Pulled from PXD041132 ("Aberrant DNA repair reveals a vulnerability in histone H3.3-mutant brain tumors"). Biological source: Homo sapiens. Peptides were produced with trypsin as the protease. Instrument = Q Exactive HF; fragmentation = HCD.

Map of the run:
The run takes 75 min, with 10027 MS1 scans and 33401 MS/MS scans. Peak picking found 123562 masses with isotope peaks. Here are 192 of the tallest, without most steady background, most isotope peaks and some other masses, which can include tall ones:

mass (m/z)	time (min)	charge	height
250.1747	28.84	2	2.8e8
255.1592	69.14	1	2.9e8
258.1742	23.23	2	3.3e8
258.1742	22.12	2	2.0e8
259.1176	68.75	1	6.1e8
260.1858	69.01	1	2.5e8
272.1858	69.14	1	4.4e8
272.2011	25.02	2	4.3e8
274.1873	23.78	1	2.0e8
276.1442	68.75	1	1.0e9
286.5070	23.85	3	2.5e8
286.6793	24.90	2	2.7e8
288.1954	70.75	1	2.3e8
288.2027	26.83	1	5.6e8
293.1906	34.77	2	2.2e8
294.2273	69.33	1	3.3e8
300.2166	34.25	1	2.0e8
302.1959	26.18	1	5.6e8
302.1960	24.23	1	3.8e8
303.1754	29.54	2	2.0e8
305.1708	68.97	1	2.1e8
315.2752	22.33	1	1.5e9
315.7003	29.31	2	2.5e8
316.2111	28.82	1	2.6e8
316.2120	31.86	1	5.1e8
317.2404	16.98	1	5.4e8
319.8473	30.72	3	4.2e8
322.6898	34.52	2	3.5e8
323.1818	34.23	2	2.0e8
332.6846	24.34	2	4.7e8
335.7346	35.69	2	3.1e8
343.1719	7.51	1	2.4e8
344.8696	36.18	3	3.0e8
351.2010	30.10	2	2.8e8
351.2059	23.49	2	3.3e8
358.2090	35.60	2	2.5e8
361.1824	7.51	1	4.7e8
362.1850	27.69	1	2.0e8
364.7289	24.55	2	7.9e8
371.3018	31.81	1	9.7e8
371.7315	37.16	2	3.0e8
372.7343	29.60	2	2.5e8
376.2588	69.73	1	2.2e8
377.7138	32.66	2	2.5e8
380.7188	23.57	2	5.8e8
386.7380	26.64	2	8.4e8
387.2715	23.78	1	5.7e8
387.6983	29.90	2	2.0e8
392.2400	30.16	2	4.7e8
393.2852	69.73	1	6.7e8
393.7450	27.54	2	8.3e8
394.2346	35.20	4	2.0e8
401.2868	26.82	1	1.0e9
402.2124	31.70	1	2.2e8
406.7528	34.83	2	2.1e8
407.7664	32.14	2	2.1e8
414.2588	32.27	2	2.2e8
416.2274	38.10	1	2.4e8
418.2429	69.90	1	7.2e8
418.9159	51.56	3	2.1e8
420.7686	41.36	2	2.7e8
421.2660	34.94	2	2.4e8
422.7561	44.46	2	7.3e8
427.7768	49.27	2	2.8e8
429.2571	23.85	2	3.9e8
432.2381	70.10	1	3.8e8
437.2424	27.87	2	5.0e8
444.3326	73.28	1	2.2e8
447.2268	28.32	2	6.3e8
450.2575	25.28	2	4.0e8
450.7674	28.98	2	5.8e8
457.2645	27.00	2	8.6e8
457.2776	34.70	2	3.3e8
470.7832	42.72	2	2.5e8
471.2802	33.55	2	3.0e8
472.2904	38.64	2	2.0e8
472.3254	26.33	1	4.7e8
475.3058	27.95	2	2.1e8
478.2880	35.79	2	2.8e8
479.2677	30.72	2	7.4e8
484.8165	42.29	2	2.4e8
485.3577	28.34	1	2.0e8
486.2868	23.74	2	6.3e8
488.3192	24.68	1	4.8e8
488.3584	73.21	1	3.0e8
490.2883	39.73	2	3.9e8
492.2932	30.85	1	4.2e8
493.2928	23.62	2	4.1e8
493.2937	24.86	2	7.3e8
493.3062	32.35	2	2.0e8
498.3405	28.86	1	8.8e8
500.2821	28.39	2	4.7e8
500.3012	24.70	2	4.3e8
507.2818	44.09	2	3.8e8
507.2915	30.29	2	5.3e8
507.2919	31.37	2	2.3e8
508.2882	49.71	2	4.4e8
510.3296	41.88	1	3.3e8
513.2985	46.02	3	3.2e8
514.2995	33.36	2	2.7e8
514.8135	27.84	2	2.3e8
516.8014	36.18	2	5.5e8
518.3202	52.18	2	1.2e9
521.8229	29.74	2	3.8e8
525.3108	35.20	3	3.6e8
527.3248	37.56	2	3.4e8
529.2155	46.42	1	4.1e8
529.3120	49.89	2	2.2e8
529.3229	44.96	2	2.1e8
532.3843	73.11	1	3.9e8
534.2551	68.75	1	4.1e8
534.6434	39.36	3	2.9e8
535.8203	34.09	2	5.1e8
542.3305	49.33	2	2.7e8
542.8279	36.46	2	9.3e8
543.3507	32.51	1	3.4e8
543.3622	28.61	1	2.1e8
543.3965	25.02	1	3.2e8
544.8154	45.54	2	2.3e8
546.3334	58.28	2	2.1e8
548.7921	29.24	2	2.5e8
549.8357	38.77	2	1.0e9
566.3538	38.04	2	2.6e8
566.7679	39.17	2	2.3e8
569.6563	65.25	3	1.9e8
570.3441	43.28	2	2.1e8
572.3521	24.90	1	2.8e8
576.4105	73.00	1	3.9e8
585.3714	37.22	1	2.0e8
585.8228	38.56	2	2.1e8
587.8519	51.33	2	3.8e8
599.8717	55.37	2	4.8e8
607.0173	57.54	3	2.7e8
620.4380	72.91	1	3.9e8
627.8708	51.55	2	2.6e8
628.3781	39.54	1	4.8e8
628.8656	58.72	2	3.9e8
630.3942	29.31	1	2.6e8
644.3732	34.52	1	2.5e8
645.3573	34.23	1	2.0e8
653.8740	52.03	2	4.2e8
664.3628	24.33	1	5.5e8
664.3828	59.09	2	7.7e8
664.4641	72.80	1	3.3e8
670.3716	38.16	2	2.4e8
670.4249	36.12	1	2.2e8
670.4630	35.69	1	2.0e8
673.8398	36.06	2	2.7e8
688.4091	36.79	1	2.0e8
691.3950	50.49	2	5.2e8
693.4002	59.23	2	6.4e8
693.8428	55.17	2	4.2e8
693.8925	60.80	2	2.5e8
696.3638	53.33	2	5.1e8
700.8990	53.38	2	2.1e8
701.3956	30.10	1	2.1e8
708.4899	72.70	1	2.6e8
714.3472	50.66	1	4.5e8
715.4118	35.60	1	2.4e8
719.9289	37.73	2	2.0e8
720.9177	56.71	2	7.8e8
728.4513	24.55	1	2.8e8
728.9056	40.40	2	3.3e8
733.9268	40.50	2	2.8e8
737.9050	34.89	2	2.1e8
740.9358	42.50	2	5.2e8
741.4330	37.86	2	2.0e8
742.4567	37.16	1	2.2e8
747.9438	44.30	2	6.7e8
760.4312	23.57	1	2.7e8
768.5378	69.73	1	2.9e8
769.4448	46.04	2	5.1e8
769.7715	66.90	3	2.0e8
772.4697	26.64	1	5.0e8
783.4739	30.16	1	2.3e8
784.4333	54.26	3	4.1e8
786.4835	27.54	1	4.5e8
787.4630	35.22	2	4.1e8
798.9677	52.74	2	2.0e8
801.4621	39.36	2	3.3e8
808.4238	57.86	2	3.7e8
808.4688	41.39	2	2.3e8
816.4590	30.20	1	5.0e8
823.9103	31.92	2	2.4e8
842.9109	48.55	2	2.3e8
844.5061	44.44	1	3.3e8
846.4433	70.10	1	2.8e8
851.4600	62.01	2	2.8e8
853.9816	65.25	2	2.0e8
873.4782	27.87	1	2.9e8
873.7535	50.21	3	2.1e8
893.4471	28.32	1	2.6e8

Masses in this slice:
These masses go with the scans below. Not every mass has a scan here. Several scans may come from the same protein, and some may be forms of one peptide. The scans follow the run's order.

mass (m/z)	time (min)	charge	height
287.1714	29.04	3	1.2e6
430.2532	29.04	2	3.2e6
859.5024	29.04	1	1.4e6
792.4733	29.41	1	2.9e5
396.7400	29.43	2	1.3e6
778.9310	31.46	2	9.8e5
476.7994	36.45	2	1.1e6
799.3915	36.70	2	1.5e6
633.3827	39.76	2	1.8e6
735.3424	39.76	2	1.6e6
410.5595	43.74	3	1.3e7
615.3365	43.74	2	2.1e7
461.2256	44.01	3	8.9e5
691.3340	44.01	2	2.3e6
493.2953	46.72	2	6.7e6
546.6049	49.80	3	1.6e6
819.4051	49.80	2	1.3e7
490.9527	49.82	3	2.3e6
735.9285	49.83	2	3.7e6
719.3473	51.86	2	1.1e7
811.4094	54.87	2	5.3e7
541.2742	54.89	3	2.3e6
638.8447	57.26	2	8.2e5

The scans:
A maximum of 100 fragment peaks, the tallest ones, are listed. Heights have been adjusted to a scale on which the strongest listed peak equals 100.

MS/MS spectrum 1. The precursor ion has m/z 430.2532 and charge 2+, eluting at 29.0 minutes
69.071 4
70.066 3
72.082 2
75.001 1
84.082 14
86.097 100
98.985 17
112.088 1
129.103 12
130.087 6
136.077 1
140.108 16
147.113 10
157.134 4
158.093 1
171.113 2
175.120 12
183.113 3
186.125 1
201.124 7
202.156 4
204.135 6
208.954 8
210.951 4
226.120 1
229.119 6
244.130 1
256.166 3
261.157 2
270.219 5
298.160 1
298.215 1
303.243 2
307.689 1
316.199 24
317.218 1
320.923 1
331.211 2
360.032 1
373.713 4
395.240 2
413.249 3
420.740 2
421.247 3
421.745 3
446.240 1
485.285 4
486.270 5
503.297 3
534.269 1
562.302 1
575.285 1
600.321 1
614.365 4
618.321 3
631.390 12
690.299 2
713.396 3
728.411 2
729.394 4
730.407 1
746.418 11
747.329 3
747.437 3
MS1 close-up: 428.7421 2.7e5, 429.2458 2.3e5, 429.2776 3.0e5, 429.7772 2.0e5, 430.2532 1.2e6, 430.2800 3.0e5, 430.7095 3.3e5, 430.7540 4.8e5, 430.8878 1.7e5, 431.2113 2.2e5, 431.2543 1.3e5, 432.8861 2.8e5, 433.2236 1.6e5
Candidate peptides:
1. IDTRLNK, very strong, 99%
Fragment annotation: 84.082: imm. K-NH3, 86.097: imm. L/I, 112.088: imm. R-NH3, 129.103: y1-H2O, 130.087: y1-NH3, 147.113: y1, 201.124: a2, 229.119: b2, 244.130: y2-NH3, 261.157: y2, 307.689: y5-NH3^2+, 316.199: y5^2+, 373.713: y6^2+, 421.247: prec-H2O^2+, 421.745: prec-NH3^2+, 485.285: internal-TRLN, 486.270: b4, 614.365: y5-NH3, 631.390: y5, 713.396: b6, 728.411: y6-H2O, 729.394: y6-NH3, 746.418: y6

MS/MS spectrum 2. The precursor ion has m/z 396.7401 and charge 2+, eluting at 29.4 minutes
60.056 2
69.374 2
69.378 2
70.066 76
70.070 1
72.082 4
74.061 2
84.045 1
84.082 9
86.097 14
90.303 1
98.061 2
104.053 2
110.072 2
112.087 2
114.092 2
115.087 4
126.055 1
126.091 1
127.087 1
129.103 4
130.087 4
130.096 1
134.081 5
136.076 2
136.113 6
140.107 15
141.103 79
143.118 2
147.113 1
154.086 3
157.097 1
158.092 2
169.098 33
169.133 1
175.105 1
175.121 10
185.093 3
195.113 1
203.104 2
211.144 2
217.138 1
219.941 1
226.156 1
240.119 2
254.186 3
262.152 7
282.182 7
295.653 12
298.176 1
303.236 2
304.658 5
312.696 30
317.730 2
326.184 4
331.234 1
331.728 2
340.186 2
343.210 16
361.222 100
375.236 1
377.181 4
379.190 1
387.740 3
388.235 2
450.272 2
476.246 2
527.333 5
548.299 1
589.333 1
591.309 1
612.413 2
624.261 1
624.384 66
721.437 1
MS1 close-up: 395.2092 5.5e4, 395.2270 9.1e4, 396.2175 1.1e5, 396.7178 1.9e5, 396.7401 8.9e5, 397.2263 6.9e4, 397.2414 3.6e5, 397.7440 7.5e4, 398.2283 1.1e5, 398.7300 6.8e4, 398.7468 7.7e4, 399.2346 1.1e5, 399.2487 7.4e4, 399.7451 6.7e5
Candidate peptides:
1. APPK[+56.0262]PAR, strong, 90%
Fragment annotation: 70.066: imm. P, 112.087: imm. R-NH3, 141.103: a2, 158.092: y1-NH3, 169.098: b2, 175.121: y1, 195.113: internal-PP, 254.186: internal-PK[+56.0262]-CO, 282.182: internal-PK[+56.0262], 312.696: y5^2+, 326.184: y3-NH3, 343.210: y3, 361.222: y6^2+, 387.740: prec-H2O^2+, 450.272: b4, 527.333: y4, 624.384: y5, 721.437: y6

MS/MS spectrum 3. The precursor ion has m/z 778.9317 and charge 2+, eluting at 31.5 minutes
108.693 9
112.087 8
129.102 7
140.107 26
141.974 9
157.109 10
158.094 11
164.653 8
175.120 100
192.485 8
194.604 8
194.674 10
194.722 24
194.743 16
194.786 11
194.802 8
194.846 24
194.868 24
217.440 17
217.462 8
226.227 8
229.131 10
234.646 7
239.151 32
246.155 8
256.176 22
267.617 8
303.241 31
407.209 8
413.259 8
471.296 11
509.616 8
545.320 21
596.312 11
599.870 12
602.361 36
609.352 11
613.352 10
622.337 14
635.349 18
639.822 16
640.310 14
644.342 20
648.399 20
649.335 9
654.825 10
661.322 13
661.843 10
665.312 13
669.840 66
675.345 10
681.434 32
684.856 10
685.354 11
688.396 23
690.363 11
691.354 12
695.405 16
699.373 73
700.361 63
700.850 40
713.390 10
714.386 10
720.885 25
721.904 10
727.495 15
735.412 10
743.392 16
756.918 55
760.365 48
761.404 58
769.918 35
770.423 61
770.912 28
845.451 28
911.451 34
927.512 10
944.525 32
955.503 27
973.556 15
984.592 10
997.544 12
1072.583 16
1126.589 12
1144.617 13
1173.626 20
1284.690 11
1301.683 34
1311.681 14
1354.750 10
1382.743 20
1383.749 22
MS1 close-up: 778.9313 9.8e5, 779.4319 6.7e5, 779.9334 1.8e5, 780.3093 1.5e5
Candidate peptides:
1. VRQTQVNEATK[+56.0262]AR, strong, 90%
Fragment annotation: 112.087: imm. R-NH3, 157.109: y1-H2O, 158.094: y1-NH3, 175.120: y1, 229.131: y2-NH3, 239.151: b2-NH3, 246.155: y2, 256.176: b2, 413.259: y3-NH3, 596.312: b5-NH3, 602.361: y5, 613.352: b5, 713.390: y6-H2O, 714.386: y6-NH3, 720.885: y12-NH3^2+, 769.918: prec-H2O^2+, 770.423: prec-NH3^2+, 845.451: y7, 944.525: y8, 955.503: b8, 1072.583: y9, 1173.626: y10, 1301.683: y11, 1311.681: b11, 1354.750: a12, 1382.743: b12, 1383.749: b12 iso1

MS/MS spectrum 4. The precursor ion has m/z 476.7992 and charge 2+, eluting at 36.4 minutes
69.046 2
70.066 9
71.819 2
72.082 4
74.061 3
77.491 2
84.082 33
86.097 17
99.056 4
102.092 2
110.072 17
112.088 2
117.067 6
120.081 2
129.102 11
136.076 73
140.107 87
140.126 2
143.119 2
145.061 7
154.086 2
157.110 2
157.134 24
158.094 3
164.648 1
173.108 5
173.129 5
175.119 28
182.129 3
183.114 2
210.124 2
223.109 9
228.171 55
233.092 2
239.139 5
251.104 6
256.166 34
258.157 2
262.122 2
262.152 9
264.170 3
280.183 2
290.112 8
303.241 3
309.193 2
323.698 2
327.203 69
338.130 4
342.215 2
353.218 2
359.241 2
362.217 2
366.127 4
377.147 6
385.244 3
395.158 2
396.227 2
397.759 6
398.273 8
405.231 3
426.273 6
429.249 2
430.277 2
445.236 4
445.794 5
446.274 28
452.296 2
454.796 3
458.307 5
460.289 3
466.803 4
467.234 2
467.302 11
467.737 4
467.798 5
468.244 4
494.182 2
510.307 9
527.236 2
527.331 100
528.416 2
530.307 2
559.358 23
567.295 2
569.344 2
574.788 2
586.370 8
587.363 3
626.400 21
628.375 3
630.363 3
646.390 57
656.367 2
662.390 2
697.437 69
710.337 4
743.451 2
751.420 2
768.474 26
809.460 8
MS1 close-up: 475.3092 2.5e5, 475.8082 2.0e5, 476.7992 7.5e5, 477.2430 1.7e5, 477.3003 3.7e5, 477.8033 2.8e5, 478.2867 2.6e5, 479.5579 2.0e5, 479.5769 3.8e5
Candidate peptides:
1. K[+56.0262]AAVPAK[+56.0262]R, strong, 90%
Fragment annotation: 70.066: imm. P, 72.082: imm. V, 112.088: imm. R-NH3, 157.110: y1-H2O, 157.134: a1, 158.094: y1-NH3, 175.119: y1, 228.171: a2, 239.139: b2-NH3, 256.166: b2, 264.170: y4^2+, 309.193: b3-H2O, 327.203: b3, 342.215: y2-NH3, 353.218: internal-PAK[+56.0262], 359.241: y2, 426.273: b4, 430.277: y3, 467.798: prec-H2O^2+, 510.307: y4-NH3, 527.331: y4, 626.400: y5, 697.437: y6, 768.474: y7

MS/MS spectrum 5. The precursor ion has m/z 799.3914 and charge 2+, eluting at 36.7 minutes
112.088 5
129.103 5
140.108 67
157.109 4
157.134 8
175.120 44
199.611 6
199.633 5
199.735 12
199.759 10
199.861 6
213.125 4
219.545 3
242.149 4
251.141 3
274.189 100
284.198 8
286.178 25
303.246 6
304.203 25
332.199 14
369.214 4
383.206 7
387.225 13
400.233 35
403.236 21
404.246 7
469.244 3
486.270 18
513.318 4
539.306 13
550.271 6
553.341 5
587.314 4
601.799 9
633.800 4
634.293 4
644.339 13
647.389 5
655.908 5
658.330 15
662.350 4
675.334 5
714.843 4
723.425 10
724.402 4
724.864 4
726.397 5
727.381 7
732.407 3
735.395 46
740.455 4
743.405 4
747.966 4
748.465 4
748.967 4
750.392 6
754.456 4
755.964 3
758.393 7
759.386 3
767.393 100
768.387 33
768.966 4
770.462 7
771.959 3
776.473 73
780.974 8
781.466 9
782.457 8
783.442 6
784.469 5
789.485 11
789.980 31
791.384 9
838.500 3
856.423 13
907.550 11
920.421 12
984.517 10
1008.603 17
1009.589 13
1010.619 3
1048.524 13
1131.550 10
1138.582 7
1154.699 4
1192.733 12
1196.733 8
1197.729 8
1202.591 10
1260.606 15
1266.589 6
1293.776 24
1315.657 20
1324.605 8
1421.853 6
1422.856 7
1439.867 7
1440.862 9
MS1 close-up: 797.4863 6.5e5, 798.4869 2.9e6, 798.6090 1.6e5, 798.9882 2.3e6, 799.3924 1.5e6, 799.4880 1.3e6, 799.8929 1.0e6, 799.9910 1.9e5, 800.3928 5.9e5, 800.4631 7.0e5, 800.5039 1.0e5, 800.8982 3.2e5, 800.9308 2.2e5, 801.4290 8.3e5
Candidate peptides:
1. K[+72.0211]FAMKEM[+15.9949]GTPDVR, weak, 50%
Fragment annotation: 112.088: imm. R-NH3, 157.109: y1-H2O, 175.120: y1, 274.189: y2, 469.244: y4-NH3, 486.270: y4, 550.271: b4, 587.314: y5, 644.339: y6, 727.381: y7-CH4SO, 767.393: prec-CH4SO^2+, 791.384: y7, 856.423: y8-CH4SO, 920.421: y8, 984.517: y9-CH4SO, 1048.524: y9, 1260.606: b11-CH4SO, 1324.605: b11

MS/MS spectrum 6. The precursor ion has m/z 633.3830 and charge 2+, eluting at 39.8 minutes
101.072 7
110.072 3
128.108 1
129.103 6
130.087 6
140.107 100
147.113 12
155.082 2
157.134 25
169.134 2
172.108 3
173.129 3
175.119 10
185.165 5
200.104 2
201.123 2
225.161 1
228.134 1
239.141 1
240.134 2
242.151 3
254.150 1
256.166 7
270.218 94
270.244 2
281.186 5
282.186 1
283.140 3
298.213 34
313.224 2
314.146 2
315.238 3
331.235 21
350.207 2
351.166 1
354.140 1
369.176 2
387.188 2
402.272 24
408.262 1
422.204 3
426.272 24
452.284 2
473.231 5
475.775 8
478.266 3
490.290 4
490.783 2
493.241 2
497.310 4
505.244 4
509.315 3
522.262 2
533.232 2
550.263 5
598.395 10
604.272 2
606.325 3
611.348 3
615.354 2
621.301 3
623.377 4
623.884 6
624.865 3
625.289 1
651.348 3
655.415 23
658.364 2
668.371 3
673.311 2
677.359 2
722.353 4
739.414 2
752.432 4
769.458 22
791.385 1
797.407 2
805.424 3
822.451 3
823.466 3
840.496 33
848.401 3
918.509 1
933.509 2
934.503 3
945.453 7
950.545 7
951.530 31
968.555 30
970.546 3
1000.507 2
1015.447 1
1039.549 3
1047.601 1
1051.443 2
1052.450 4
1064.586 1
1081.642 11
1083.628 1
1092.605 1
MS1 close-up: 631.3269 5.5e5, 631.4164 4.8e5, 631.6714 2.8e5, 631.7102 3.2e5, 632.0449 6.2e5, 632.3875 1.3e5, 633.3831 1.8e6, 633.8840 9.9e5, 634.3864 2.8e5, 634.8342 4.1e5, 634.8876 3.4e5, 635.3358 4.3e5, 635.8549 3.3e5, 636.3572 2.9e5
Candidate peptides:
1. K[+56.0262]LQANGPVAK[+56.0262]K, strong, 85%
Fragment annotation: 101.072: imm. Q, 129.103: y1-H2O, 130.087: y1-NH3, 147.113: y1, 155.082: internal-GP, 157.134: a1, 172.108: internal-QA-CO, 200.104: internal-QA, 242.151: internal-LQ, 254.150: internal-GPV, 256.166: internal-AK[+56.0262], 270.218: a2, 281.186: b2-NH3, 298.213: b2, 313.224: y2-H2O, 314.146: internal-QAN, 331.235: y2, 402.272: y3, 408.262: b3-H2O, 426.272: b3, 452.284: internal-PVAK[+56.0262], 497.310: b4, 598.395: y5, 611.348: b5, 624.865: prec-NH3^2+, 651.348: b6-NH3, 655.415: y6, 668.371: b6, 752.432: y7-NH3, 769.458: y7, 823.466: y8-NH3, 840.496: y8, 918.509: b9-NH3, 951.530: y9-NH3, 968.555: y9, 1081.642: y10

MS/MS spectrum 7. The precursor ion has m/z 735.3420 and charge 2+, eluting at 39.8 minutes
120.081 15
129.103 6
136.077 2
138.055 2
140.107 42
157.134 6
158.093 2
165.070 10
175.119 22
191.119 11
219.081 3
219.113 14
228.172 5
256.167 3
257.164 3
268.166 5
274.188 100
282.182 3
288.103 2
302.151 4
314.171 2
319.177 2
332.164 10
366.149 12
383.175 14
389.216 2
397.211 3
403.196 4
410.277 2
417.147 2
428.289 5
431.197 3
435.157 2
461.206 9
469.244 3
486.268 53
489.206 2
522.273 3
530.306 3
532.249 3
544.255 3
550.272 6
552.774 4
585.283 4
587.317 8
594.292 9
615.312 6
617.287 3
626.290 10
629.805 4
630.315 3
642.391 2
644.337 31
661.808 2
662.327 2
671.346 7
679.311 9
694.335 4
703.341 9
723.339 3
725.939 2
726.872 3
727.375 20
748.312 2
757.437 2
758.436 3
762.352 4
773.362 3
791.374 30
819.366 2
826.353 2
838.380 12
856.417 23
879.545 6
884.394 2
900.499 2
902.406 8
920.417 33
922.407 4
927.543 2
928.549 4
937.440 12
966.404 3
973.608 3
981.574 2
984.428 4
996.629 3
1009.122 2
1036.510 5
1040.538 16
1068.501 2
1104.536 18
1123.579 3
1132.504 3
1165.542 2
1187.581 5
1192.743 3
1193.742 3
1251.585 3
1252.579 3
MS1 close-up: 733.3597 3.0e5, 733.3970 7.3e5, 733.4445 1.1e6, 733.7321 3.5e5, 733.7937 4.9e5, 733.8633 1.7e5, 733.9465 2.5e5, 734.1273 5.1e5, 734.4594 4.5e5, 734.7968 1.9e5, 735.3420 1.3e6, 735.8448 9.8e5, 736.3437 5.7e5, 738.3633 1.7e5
Candidate peptides:
1. FAMK[+72.0211]EM[+15.9949]GTPDVR, moderate, 75%
Fragment annotation: 120.081: imm. F, 158.093: y1-NH3, 175.119: y1, 191.119: a2, 219.113: b2, 257.164: y2-NH3, 274.188: y2, 332.164: internal-MK[+72.0211], 389.216: y3, 435.157: internal-EM[+15.9949]GT, 461.206: internal-MK[+72.0211]E, 469.244: y4-NH3, 486.268: y4, 522.273: a4, 532.249: internal-AMK[+72.0211]E, 550.272: b4, 587.317: y5, 594.292: y10-CH4SO^2+, 617.287: y10-H2O^2+, 626.290: y10^2+, 644.337: y6, 661.808: y11^2+, 679.311: b5, 703.341: prec-CH4SO^2+, 727.375: y7-CH4SO, 762.352: b6-CH4SO, 773.362: y7-H2O, 791.374: y7, 826.353: b6, 856.417: y8-CH4SO, 902.406: y8-H2O, 920.417: y8, 966.404: b8-H2O, 984.428: b8, 1132.504: b10-CH4SO, 1187.581: y10-CH4SO, 1251.585: y10, 1252.579: y10 iso1

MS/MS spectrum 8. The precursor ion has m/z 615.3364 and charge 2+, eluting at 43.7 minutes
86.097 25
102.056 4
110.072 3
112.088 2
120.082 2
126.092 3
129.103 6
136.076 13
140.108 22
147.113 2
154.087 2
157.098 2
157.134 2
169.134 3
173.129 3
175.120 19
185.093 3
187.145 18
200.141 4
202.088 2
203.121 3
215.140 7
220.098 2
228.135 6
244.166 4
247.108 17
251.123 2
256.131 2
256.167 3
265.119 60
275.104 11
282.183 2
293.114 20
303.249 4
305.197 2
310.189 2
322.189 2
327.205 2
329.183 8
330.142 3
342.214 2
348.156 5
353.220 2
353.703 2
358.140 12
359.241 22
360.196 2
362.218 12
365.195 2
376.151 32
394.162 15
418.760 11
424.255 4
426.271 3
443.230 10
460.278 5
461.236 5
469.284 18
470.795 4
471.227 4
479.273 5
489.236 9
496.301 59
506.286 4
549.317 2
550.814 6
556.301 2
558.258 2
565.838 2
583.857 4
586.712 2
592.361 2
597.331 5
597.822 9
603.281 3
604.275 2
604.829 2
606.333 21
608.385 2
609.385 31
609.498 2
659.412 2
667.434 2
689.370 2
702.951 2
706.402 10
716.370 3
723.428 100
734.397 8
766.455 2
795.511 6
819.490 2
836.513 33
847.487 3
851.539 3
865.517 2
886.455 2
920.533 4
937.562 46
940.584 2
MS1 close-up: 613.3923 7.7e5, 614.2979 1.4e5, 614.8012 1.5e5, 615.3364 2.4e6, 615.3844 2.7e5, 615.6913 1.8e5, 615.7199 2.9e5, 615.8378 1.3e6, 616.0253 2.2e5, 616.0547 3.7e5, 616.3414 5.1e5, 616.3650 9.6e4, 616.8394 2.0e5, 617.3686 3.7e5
Candidate peptides:
1. EYTINIHK[+56.0262]R, strong, 90%
Fragment annotation: 86.097: imm. L/I, 102.056: a1, 110.072: imm. H, 112.088: imm. R-NH3, 136.076: imm. Y, 175.120: y1, 187.145: internal-TI-CO, 200.141: internal-IN-CO, 215.140: internal-TI, 228.135: internal-IN, 265.119: a2, 275.104: b2-H2O, 293.114: b2, 305.197: y4^2+, 322.189: internal-HK[+56.0262], 329.183: internal-TIN, 342.214: y2-NH3, 353.703: y5-NH3^2+, 359.241: y2, 362.218: y5^2+, 365.195: internal-NIH, 376.151: b3-H2O, 394.162: b3, 418.760: y6^2+, 460.278: y7-H2O^2+, 469.284: y7^2+, 479.273: y3-NH3, 489.236: b4-H2O, 496.301: y3, 549.317: internal-NIHK[+56.0262], 550.814: y8^2+, 592.361: y4-NH3, 603.281: b5-H2O, 606.333: prec-H2O^2+, 609.385: y4, 706.402: y5-NH3, 716.370: b6-H2O, 723.428: y5, 819.490: y6-NH3, 836.513: y6, 920.533: y7-NH3, 937.562: y7

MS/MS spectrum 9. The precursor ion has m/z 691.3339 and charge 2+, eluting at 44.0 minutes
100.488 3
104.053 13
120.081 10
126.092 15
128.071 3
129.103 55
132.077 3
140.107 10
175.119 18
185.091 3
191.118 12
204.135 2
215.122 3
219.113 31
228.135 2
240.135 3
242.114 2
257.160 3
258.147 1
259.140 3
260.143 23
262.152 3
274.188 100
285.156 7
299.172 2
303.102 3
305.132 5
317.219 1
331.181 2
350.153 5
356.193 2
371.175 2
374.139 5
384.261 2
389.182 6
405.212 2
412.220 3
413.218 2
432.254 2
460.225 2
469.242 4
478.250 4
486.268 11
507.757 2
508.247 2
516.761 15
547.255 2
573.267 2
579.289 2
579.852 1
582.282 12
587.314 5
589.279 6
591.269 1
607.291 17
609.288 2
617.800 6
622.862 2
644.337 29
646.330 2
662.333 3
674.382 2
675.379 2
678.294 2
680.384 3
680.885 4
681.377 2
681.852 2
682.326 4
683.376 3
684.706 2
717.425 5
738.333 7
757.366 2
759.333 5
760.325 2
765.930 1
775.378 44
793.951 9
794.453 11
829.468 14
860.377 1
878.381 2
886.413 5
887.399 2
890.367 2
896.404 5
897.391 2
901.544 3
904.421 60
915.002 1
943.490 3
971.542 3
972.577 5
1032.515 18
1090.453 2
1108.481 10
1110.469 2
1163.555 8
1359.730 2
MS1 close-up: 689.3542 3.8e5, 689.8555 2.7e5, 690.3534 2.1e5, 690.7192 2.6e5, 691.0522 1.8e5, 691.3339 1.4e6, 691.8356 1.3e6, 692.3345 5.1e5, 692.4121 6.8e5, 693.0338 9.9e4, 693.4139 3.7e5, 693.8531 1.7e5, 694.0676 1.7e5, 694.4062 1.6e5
Candidate peptides:
1. FAMKEMGTPDVR, very strong, 99%
Fragment annotation: 104.053: imm. M, 120.081: imm. F, 175.119: y1, 191.118: a2, 219.113: b2, 240.135: internal-KE-H2O, 257.160: y2-NH3, 258.147: internal-KE, 260.143: internal-MK, 274.188: y2, 331.181: internal-AMK, 350.153: b3, 460.225: internal-AMKE, 469.242: y4-NH3, 478.250: b4, 486.268: y4, 507.757: y9-H2O^2+, 508.247: y9-NH3^2+, 516.761: y9^2+, 582.282: y10^2+, 587.314: y5, 589.279: b5-H2O, 607.291: b5, 609.288: y11-NH3^2+, 617.800: y11^2+, 644.337: y6, 682.326: prec-H2O^2+, 738.333: b6, 757.366: y7-H2O, 775.378: y7, 886.413: y8-H2O, 887.399: y8-NH3, 896.404: b8, 904.421: y8, 1032.515: y9, 1108.481: b10, 1163.555: y10

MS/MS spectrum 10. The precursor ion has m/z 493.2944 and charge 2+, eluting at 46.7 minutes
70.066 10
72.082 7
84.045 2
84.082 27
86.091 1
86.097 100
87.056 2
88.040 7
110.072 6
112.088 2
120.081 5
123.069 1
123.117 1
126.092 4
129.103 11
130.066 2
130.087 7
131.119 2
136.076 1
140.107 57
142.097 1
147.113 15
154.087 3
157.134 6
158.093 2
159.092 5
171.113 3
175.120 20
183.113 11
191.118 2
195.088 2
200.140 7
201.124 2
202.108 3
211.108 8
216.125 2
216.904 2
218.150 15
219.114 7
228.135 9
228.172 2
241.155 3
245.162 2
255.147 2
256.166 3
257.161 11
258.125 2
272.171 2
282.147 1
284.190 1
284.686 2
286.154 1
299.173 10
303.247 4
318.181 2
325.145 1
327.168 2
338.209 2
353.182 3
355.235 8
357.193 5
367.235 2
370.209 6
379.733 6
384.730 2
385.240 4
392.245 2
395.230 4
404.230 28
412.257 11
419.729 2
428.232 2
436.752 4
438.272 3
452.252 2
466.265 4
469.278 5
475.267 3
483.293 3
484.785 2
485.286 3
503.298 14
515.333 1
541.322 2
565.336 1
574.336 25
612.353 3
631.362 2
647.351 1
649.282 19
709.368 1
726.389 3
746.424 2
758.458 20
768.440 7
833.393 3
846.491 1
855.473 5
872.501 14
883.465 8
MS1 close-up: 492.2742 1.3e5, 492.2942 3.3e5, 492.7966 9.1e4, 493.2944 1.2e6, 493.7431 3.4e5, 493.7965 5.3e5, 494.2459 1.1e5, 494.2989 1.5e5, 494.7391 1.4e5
Candidate peptides:
1. LNK[+56.0262]AVWAK, strong, 90%
Fragment annotation: 72.082: imm. V, 84.082: imm. K-NH3, 86.097: imm. L/I, 87.056: imm. N, 129.103: y1-H2O, 130.087: y1-NH3, 147.113: y1, 159.092: imm. W, 171.113: internal-AV, 200.140: a2, 201.124: y2-NH3, 211.108: b2-NH3, 218.150: y2, 228.135: b2, 228.172: internal-K[+56.0262]A-CO, 256.166: internal-K[+56.0262]A, 258.125: internal-WA, 286.154: internal-VW, 299.173: internal-NK[+56.0262], 355.235: internal-K[+56.0262]AV, 357.193: internal-AVW, 370.209: internal-NK[+56.0262]A, 379.733: y6^2+, 395.230: b3-NH3, 404.230: y3, 412.257: b3, 428.232: internal-AVWA, 436.752: y7^2+, 466.265: b4-NH3, 469.278: internal-NK[+56.0262]AV, 483.293: b4, 484.785: prec-NH3^2+, 485.286: y4-H2O, 503.298: y4, 565.336: b5-NH3, 574.336: y5, 758.458: y6, 768.440: b6, 855.473: y7-NH3, 872.501: y7

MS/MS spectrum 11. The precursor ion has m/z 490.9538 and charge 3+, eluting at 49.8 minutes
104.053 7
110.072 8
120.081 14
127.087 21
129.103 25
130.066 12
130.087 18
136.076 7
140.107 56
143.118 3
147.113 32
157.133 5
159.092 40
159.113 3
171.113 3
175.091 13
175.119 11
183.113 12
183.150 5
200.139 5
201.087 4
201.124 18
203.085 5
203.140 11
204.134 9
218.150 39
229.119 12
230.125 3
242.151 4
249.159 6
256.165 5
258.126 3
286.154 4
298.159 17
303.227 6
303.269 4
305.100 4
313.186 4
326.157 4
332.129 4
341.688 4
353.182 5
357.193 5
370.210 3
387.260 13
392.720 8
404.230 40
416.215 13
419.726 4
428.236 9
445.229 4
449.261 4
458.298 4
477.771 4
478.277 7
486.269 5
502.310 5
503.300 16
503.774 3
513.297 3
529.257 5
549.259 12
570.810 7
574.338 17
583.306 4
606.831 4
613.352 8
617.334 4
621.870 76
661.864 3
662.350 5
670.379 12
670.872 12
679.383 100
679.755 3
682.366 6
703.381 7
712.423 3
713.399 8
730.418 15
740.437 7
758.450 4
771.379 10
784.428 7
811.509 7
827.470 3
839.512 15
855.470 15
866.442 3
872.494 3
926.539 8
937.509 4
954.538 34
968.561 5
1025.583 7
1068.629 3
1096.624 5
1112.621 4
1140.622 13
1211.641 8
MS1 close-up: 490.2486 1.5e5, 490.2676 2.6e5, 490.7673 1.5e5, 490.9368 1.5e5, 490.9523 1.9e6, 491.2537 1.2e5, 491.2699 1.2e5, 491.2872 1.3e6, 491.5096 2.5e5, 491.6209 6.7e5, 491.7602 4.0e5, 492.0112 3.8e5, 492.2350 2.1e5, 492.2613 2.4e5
Against scan 10, the neutral mass is about 485.27 Da heavier. Shared peaks include scan 10's y1, y2, y3, y4, y5, y6 and y7. Moved by the same mass, divided by the ion's charge: that scan's b2 to 713.399 (b6 here), b4 to 968.561 (b8 here), y7^2+ to 679.383 (y11^2+ here).
Candidate peptides:
1. IDTRLNK[+56.0262]AVWAK, strong, 90%
Fragment annotation: 129.103: y1-H2O, 130.087: y1-NH3, 143.118: internal-AV-CO, 147.113: y1, 159.092: imm. W, 171.113: internal-AV, 200.139: y2-H2O, 201.124: a2, 218.150: y2, 229.119: b2, 256.165: internal-K[+56.0262]A, 258.126: internal-WA, 286.154: internal-VW, 357.193: internal-AVW, 370.210: internal-NK[+56.0262]A, 404.230: y3, 428.236: y7-NH3^2+, 449.261: b7^2+, 486.269: b4, 503.300: y4, 574.338: y5, 613.352: y10-NH3^2+, 621.870: y10^2+, 670.379: y11-H2O^2+, 670.872: y11-NH3^2+, 679.383: y11^2+, 713.399: b6, 758.450: y6, 855.470: y7-NH3, 872.494: y7, 968.561: b8

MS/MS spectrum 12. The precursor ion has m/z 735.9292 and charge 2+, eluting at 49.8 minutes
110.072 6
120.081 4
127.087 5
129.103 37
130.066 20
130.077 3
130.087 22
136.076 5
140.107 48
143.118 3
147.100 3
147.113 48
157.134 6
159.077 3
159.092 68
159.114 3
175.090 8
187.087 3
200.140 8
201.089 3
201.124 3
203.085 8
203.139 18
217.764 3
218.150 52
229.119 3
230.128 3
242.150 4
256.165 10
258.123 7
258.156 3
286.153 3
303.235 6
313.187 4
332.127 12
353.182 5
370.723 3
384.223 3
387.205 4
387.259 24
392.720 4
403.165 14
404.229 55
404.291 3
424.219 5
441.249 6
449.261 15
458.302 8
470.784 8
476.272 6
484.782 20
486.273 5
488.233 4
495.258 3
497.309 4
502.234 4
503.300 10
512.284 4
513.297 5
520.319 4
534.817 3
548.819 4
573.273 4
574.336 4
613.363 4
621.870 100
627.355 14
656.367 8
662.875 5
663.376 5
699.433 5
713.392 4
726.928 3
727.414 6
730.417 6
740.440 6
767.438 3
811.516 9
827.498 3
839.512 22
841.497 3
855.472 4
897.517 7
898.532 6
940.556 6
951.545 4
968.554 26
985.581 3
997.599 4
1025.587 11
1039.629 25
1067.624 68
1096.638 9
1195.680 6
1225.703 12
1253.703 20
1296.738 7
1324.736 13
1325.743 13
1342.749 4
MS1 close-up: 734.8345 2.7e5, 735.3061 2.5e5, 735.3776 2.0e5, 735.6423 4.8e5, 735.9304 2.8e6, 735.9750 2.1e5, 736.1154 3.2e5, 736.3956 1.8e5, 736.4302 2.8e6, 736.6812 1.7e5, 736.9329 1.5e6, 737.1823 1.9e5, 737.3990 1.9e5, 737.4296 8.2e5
The same neutral mass as scan 11, in a different charge state and at about the same time. The peaks in common include scan 11's b7^2+, b8, y1, y2, y3, y4, y5 and y10^2+.
Candidate peptides:
1. IDTRLNK[+56.0262]AVWAK, strong, 90%
Fragment annotation: 129.103: y1-H2O, 130.087: y1-NH3, 147.113: y1, 159.092: imm. W, 200.140: y2-H2O, 201.124: a2, 218.150: y2, 229.119: b2, 230.128: internal-WA-CO, 256.165: internal-K[+56.0262]A, 258.123: internal-WA, 258.156: internal-TR, 286.153: internal-VW, 387.205: y3-NH3, 404.229: y3, 449.261: b7^2+, 476.272: b8-NH3^2+, 484.782: b8^2+, 486.273: b4, 503.300: y4, 574.336: y5, 613.363: y10-NH3^2+, 621.870: y10^2+, 627.355: b10^2+, 662.875: b11^2+, 663.376: b11^2+ iso1, 713.392: b6, 727.414: prec-NH3^2+, 855.472: y7-NH3, 897.517: b7, 940.556: a8, 968.554: b8, 985.581: y8, 1039.629: a9, 1067.624: b9, 1225.703: y10-NH3, 1253.703: b10, 1296.738: a11, 1324.736: b11, 1325.743: b11 iso1

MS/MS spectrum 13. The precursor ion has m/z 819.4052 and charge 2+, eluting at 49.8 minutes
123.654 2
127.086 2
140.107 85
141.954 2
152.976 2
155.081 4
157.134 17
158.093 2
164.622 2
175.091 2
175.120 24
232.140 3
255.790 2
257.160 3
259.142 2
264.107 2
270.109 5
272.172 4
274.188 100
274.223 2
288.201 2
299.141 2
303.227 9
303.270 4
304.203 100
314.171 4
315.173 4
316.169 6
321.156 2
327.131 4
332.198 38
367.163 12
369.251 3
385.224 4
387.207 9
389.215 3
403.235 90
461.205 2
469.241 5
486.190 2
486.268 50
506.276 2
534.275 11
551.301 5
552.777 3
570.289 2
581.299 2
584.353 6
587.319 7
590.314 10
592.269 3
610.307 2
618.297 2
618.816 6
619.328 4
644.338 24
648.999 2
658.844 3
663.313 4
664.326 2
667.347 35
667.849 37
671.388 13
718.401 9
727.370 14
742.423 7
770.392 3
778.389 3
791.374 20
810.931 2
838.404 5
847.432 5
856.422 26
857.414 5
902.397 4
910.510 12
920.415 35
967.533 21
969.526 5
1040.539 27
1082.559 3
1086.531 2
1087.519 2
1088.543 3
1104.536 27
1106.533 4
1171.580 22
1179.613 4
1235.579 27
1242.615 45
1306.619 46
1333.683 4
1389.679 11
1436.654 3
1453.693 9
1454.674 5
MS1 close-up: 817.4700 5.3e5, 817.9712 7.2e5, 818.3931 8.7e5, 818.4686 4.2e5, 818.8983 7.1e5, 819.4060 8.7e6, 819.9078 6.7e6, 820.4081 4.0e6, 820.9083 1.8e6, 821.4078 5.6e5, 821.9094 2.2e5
Relative to scan 9, the neutral mass is about 256.14 Da heavier. The peaks in common include scan 9's y1, y2, y4, y5 and y6.
Candidate peptides:
1. K[+56.0262]FAMK[+56.0262]EM[+15.9949]GTPDVR, strong, 90%
Fragment annotation: 157.134: a1, 158.093: y1-NH3, 175.120: y1, 257.160: y2-NH3, 274.188: y2, 304.203: a2, 314.171: internal-K[+56.0262]E, 315.173: b2-NH3, 316.169: internal-MK[+56.0262], 332.198: b2, 385.224: b3-H2O, 387.207: internal-AMK[+56.0262], 389.215: y3, 403.235: b3, 461.205: internal-K[+56.0262]EM[+15.9949], 469.241: y4-NH3, 486.268: y4, 534.275: b4, 552.777: y9^2+, 570.289: y5-NH3, 587.319: y5, 618.297: y10^2+, 644.338: y6, 718.401: b5, 727.370: y7-CH4SO, 791.374: y7, 847.432: b6, 856.422: y8-CH4SO, 902.397: y8-H2O, 920.415: y8, 1040.539: y9-CH4SO, 1086.531: y9-H2O, 1087.519: y9-NH3, 1088.543: b9-CH4SO, 1104.536: y9, 1171.580: y10-CH4SO, 1235.579: y10, 1242.615: y11-CH4SO, 1306.619: y11, 1389.679: y12-CH4SO, 1436.654: y12-NH3, 1453.693: y12

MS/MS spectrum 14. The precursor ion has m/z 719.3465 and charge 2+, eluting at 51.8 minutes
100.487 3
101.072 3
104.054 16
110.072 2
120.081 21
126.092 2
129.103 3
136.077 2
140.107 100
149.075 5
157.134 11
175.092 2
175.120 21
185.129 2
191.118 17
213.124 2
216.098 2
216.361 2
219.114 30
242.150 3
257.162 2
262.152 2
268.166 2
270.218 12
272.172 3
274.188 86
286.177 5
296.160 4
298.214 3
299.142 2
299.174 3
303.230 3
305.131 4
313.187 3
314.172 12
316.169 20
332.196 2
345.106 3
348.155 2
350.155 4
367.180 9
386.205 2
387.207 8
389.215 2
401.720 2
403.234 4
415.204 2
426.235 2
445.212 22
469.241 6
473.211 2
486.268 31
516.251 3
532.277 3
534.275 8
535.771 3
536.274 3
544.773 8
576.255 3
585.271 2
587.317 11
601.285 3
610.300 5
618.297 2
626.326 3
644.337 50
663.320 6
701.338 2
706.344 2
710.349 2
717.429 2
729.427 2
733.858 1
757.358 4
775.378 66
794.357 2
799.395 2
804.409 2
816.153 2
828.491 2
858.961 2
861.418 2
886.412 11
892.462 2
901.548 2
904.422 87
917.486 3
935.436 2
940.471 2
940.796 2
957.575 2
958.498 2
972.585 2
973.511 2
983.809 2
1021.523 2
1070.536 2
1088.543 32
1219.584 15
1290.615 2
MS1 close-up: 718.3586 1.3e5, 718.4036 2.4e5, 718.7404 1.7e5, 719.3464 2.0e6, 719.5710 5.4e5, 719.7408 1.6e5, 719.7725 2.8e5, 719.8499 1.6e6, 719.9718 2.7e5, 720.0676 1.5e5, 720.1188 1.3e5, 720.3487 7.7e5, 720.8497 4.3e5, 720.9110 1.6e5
Compared with scan 9, this peptide measures about 56.03 Da heavier. Recurring here: that scan's b3, y1, y2, y4, y5, y6, y7 and y8. Shifted by that mass, divided by the ion's charge: that scan's b4 to 534.275, b5 to 663.320, b6 to 794.357, y9 to 1088.543, y9^2+ to 544.773.
Candidate peptides:
1. FAMK[+56.0262]EMGTPDVR, strong, 90%
Fragment annotation: 104.054: imm. M, 120.081: imm. F, 175.120: y1, 191.118: a2, 219.114: b2, 257.162: y2-NH3, 274.188: y2, 286.177: internal-K[+56.0262]E-CO, 296.160: internal-K[+56.0262]E-H2O, 314.172: internal-K[+56.0262]E, 316.169: internal-MK[+56.0262], 350.155: b3, 387.207: internal-AMK[+56.0262], 389.215: y3, 445.212: internal-MK[+56.0262]E, 469.241: y4-NH3, 486.268: y4, 516.251: internal-AMK[+56.0262]E, 534.275: b4, 535.771: y9-H2O^2+, 536.274: y9-H2O^2+ iso1, 544.773: y9^2+, 576.255: internal-MK[+56.0262]EM, 587.317: y5, 601.285: y10-H2O^2+, 610.300: y10^2+, 626.326: y6-H2O, 644.337: y6, 663.320: b5, 710.349: prec-H2O^2+, 775.378: y7, 794.357: b6, 886.412: y8-H2O, 904.422: y8, 1070.536: y9-H2O, 1088.543: y9, 1219.584: y10, 1290.615: y11

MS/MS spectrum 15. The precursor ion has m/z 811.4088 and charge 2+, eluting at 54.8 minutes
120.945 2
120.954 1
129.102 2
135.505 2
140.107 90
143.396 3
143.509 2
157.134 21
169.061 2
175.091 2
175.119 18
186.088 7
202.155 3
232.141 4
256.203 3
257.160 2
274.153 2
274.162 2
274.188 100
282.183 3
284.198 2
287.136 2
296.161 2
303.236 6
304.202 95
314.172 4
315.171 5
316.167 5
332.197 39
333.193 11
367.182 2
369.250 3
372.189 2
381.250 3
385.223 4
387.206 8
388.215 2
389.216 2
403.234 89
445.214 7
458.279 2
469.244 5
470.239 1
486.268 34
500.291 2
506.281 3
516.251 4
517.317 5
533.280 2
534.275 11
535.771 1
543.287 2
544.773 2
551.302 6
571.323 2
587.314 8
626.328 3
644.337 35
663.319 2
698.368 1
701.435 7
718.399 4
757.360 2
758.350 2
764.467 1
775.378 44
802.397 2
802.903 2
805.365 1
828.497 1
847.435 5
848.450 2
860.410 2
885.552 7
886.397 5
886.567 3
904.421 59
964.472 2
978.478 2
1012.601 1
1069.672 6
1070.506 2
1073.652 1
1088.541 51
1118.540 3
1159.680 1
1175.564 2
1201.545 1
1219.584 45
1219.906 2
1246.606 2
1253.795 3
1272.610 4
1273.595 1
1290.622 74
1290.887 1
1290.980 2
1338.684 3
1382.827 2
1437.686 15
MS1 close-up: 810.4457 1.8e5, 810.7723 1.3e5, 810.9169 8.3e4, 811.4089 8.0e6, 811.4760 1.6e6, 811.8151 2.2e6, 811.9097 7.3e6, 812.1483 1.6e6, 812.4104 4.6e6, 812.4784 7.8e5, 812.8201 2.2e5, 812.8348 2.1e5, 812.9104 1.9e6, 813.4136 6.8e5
Against scan 13, the neutral mass is about 15.99 Da lighter. The peaks in common include that scan's b5, b6, y1, y2, y3, y4, y5 and y6. Moved by the same mass, divided by the ion's charge: that scan's y7 to 775.378, y8 to 904.421, y9 to 1088.541, y9^2+ to 544.773, y10 to 1219.584.
Candidate peptides:
1. K[+56.0262]FAMK[+56.0262]EMGTPDVR, strong, 90%
Fragment annotation: 157.134: a1, 175.119: y1, 257.160: y2-NH3, 274.188: y2, 296.161: internal-K[+56.0262]E-H2O, 304.202: a2, 314.172: internal-K[+56.0262]E, 315.171: b2-NH3, 316.167: internal-MK[+56.0262], 332.197: b2, 372.189: y3-NH3, 385.223: b3-H2O, 387.206: internal-AMK[+56.0262], 389.216: y3, 403.234: b3, 445.214: internal-MK[+56.0262]E, 469.244: y4-NH3, 486.268: y4, 506.281: a4, 516.251: internal-AMK[+56.0262]E, 534.275: b4, 535.771: y9-H2O^2+, 544.773: y9^2+, 587.314: y5, 626.328: y6-H2O, 644.337: y6, 718.399: b5, 757.360: y7-H2O, 758.350: y7-NH3, 775.378: y7, 802.397: prec-H2O^2+, 802.903: prec-NH3^2+, 847.435: b6, 904.421: y8, 978.478: b7, 1088.541: y9, 1118.540: b9-H2O, 1219.584: y10, 1272.610: y11-H2O, 1273.595: y11-NH3, 1290.622: y11, 1437.686: y12

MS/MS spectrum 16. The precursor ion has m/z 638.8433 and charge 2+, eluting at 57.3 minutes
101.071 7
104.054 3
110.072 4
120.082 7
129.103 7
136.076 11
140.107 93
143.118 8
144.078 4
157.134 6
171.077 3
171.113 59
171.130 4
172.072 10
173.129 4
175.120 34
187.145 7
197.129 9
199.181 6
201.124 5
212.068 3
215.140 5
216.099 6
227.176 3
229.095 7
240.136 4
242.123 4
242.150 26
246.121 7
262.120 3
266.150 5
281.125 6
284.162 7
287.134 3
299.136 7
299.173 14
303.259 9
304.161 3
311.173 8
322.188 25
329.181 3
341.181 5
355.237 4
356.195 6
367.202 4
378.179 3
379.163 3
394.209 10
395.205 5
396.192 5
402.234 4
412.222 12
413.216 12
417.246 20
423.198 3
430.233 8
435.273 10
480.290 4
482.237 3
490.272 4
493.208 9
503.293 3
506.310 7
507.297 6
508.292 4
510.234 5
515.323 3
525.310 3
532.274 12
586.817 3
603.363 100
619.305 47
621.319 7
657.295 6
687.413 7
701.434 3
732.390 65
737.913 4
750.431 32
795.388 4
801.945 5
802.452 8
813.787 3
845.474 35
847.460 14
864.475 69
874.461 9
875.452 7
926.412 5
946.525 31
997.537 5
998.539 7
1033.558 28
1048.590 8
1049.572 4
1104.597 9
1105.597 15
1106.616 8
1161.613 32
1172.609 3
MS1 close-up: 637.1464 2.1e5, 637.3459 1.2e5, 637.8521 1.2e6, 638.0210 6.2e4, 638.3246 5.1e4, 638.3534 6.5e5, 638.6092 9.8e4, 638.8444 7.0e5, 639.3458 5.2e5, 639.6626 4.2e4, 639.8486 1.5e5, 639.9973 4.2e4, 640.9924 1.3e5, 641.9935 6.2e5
Candidate peptides:
1. NGGK[+56.0262]NFPAIFR, strong, 90%
Fragment annotation: 120.082: imm. F, 144.078: a2, 172.072: b2, 175.120: y1, 212.068: b3-NH3, 229.095: b3, 299.173: internal-GGK[+56.0262], 322.188: y2, 356.195: internal-GK[+56.0262]N, 367.202: y6-NH3^2+, 395.205: b4-H2O, 396.192: b4-NH3, 413.216: b4, 435.273: y3, 506.310: y4, 510.234: b5-NH3, 603.363: y5, 657.295: b6-NH3, 750.431: y6, 864.475: y7, 1048.590: y8

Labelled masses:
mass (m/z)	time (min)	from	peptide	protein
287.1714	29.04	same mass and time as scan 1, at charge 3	IDTRLNK	RPL31
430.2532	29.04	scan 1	IDTRLNK	RPL31
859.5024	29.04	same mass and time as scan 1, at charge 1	IDTRLNK	RPL31
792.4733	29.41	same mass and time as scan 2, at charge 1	APPK[+56.0262]PAR	NOLC1
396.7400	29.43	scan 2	APPK[+56.0262]PAR	NOLC1
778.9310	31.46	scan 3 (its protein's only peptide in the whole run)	VRQTQVNEATK[+56.0262]AR	PRPF31 (rests on one peptide)
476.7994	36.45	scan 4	K[+56.0262]AAVPAK[+56.0262]R	NOLC1
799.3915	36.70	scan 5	K[+72.0211]FAMKEM[+15.9949]GTPDVR (only a guess)	RPL31, if the peptide is right
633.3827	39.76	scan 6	K[+56.0262]LQANGPVAK[+56.0262]K	NOLC1
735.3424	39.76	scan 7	FAMK[+72.0211]EM[+15.9949]GTPDVR (uncertain)	RPL31, if the peptide is right
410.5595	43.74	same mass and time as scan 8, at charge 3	EYTINIHK[+56.0262]R	RPL31
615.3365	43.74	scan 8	EYTINIHK[+56.0262]R	RPL31
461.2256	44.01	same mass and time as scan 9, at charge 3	FAMKEMGTPDVR	RPL31
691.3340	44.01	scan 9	FAMKEMGTPDVR	RPL31
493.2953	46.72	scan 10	LNK[+56.0262]AVWAK	RPL31
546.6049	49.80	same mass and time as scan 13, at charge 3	K[+56.0262]FAMK[+56.0262]EM[+15.9949]GTPDVR	RPL31
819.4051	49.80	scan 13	K[+56.0262]FAMK[+56.0262]EM[+15.9949]GTPDVR	RPL31
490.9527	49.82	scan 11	IDTRLNK[+56.0262]AVWAK	RPL31
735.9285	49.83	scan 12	IDTRLNK[+56.0262]AVWAK	RPL31
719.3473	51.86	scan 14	FAMK[+56.0262]EMGTPDVR	RPL31
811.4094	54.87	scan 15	K[+56.0262]FAMK[+56.0262]EMGTPDVR	RPL31
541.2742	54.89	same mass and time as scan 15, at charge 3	K[+56.0262]FAMK[+56.0262]EMGTPDVR	RPL31
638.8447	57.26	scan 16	NGGK[+56.0262]NFPAIFR	METTL1

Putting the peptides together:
- Scans 1, 8, 9, 10, 11, 12, 13, 14 and 15: 6 peptides of Large ribosomal subunit protein eL31 (RPL31, P62899). These scans cover residues 24-32 and 51-75 of its 125 residues. Scans 5 and 7 may belong here too.
- Scans 2, 4 and 6: 3 peptides of Nucleolar and coiled-body phosphoprotein 1 (NOLC1, Q14978). These scans cover residues 67-77, 104-111 and 198-204 of its 699 residues.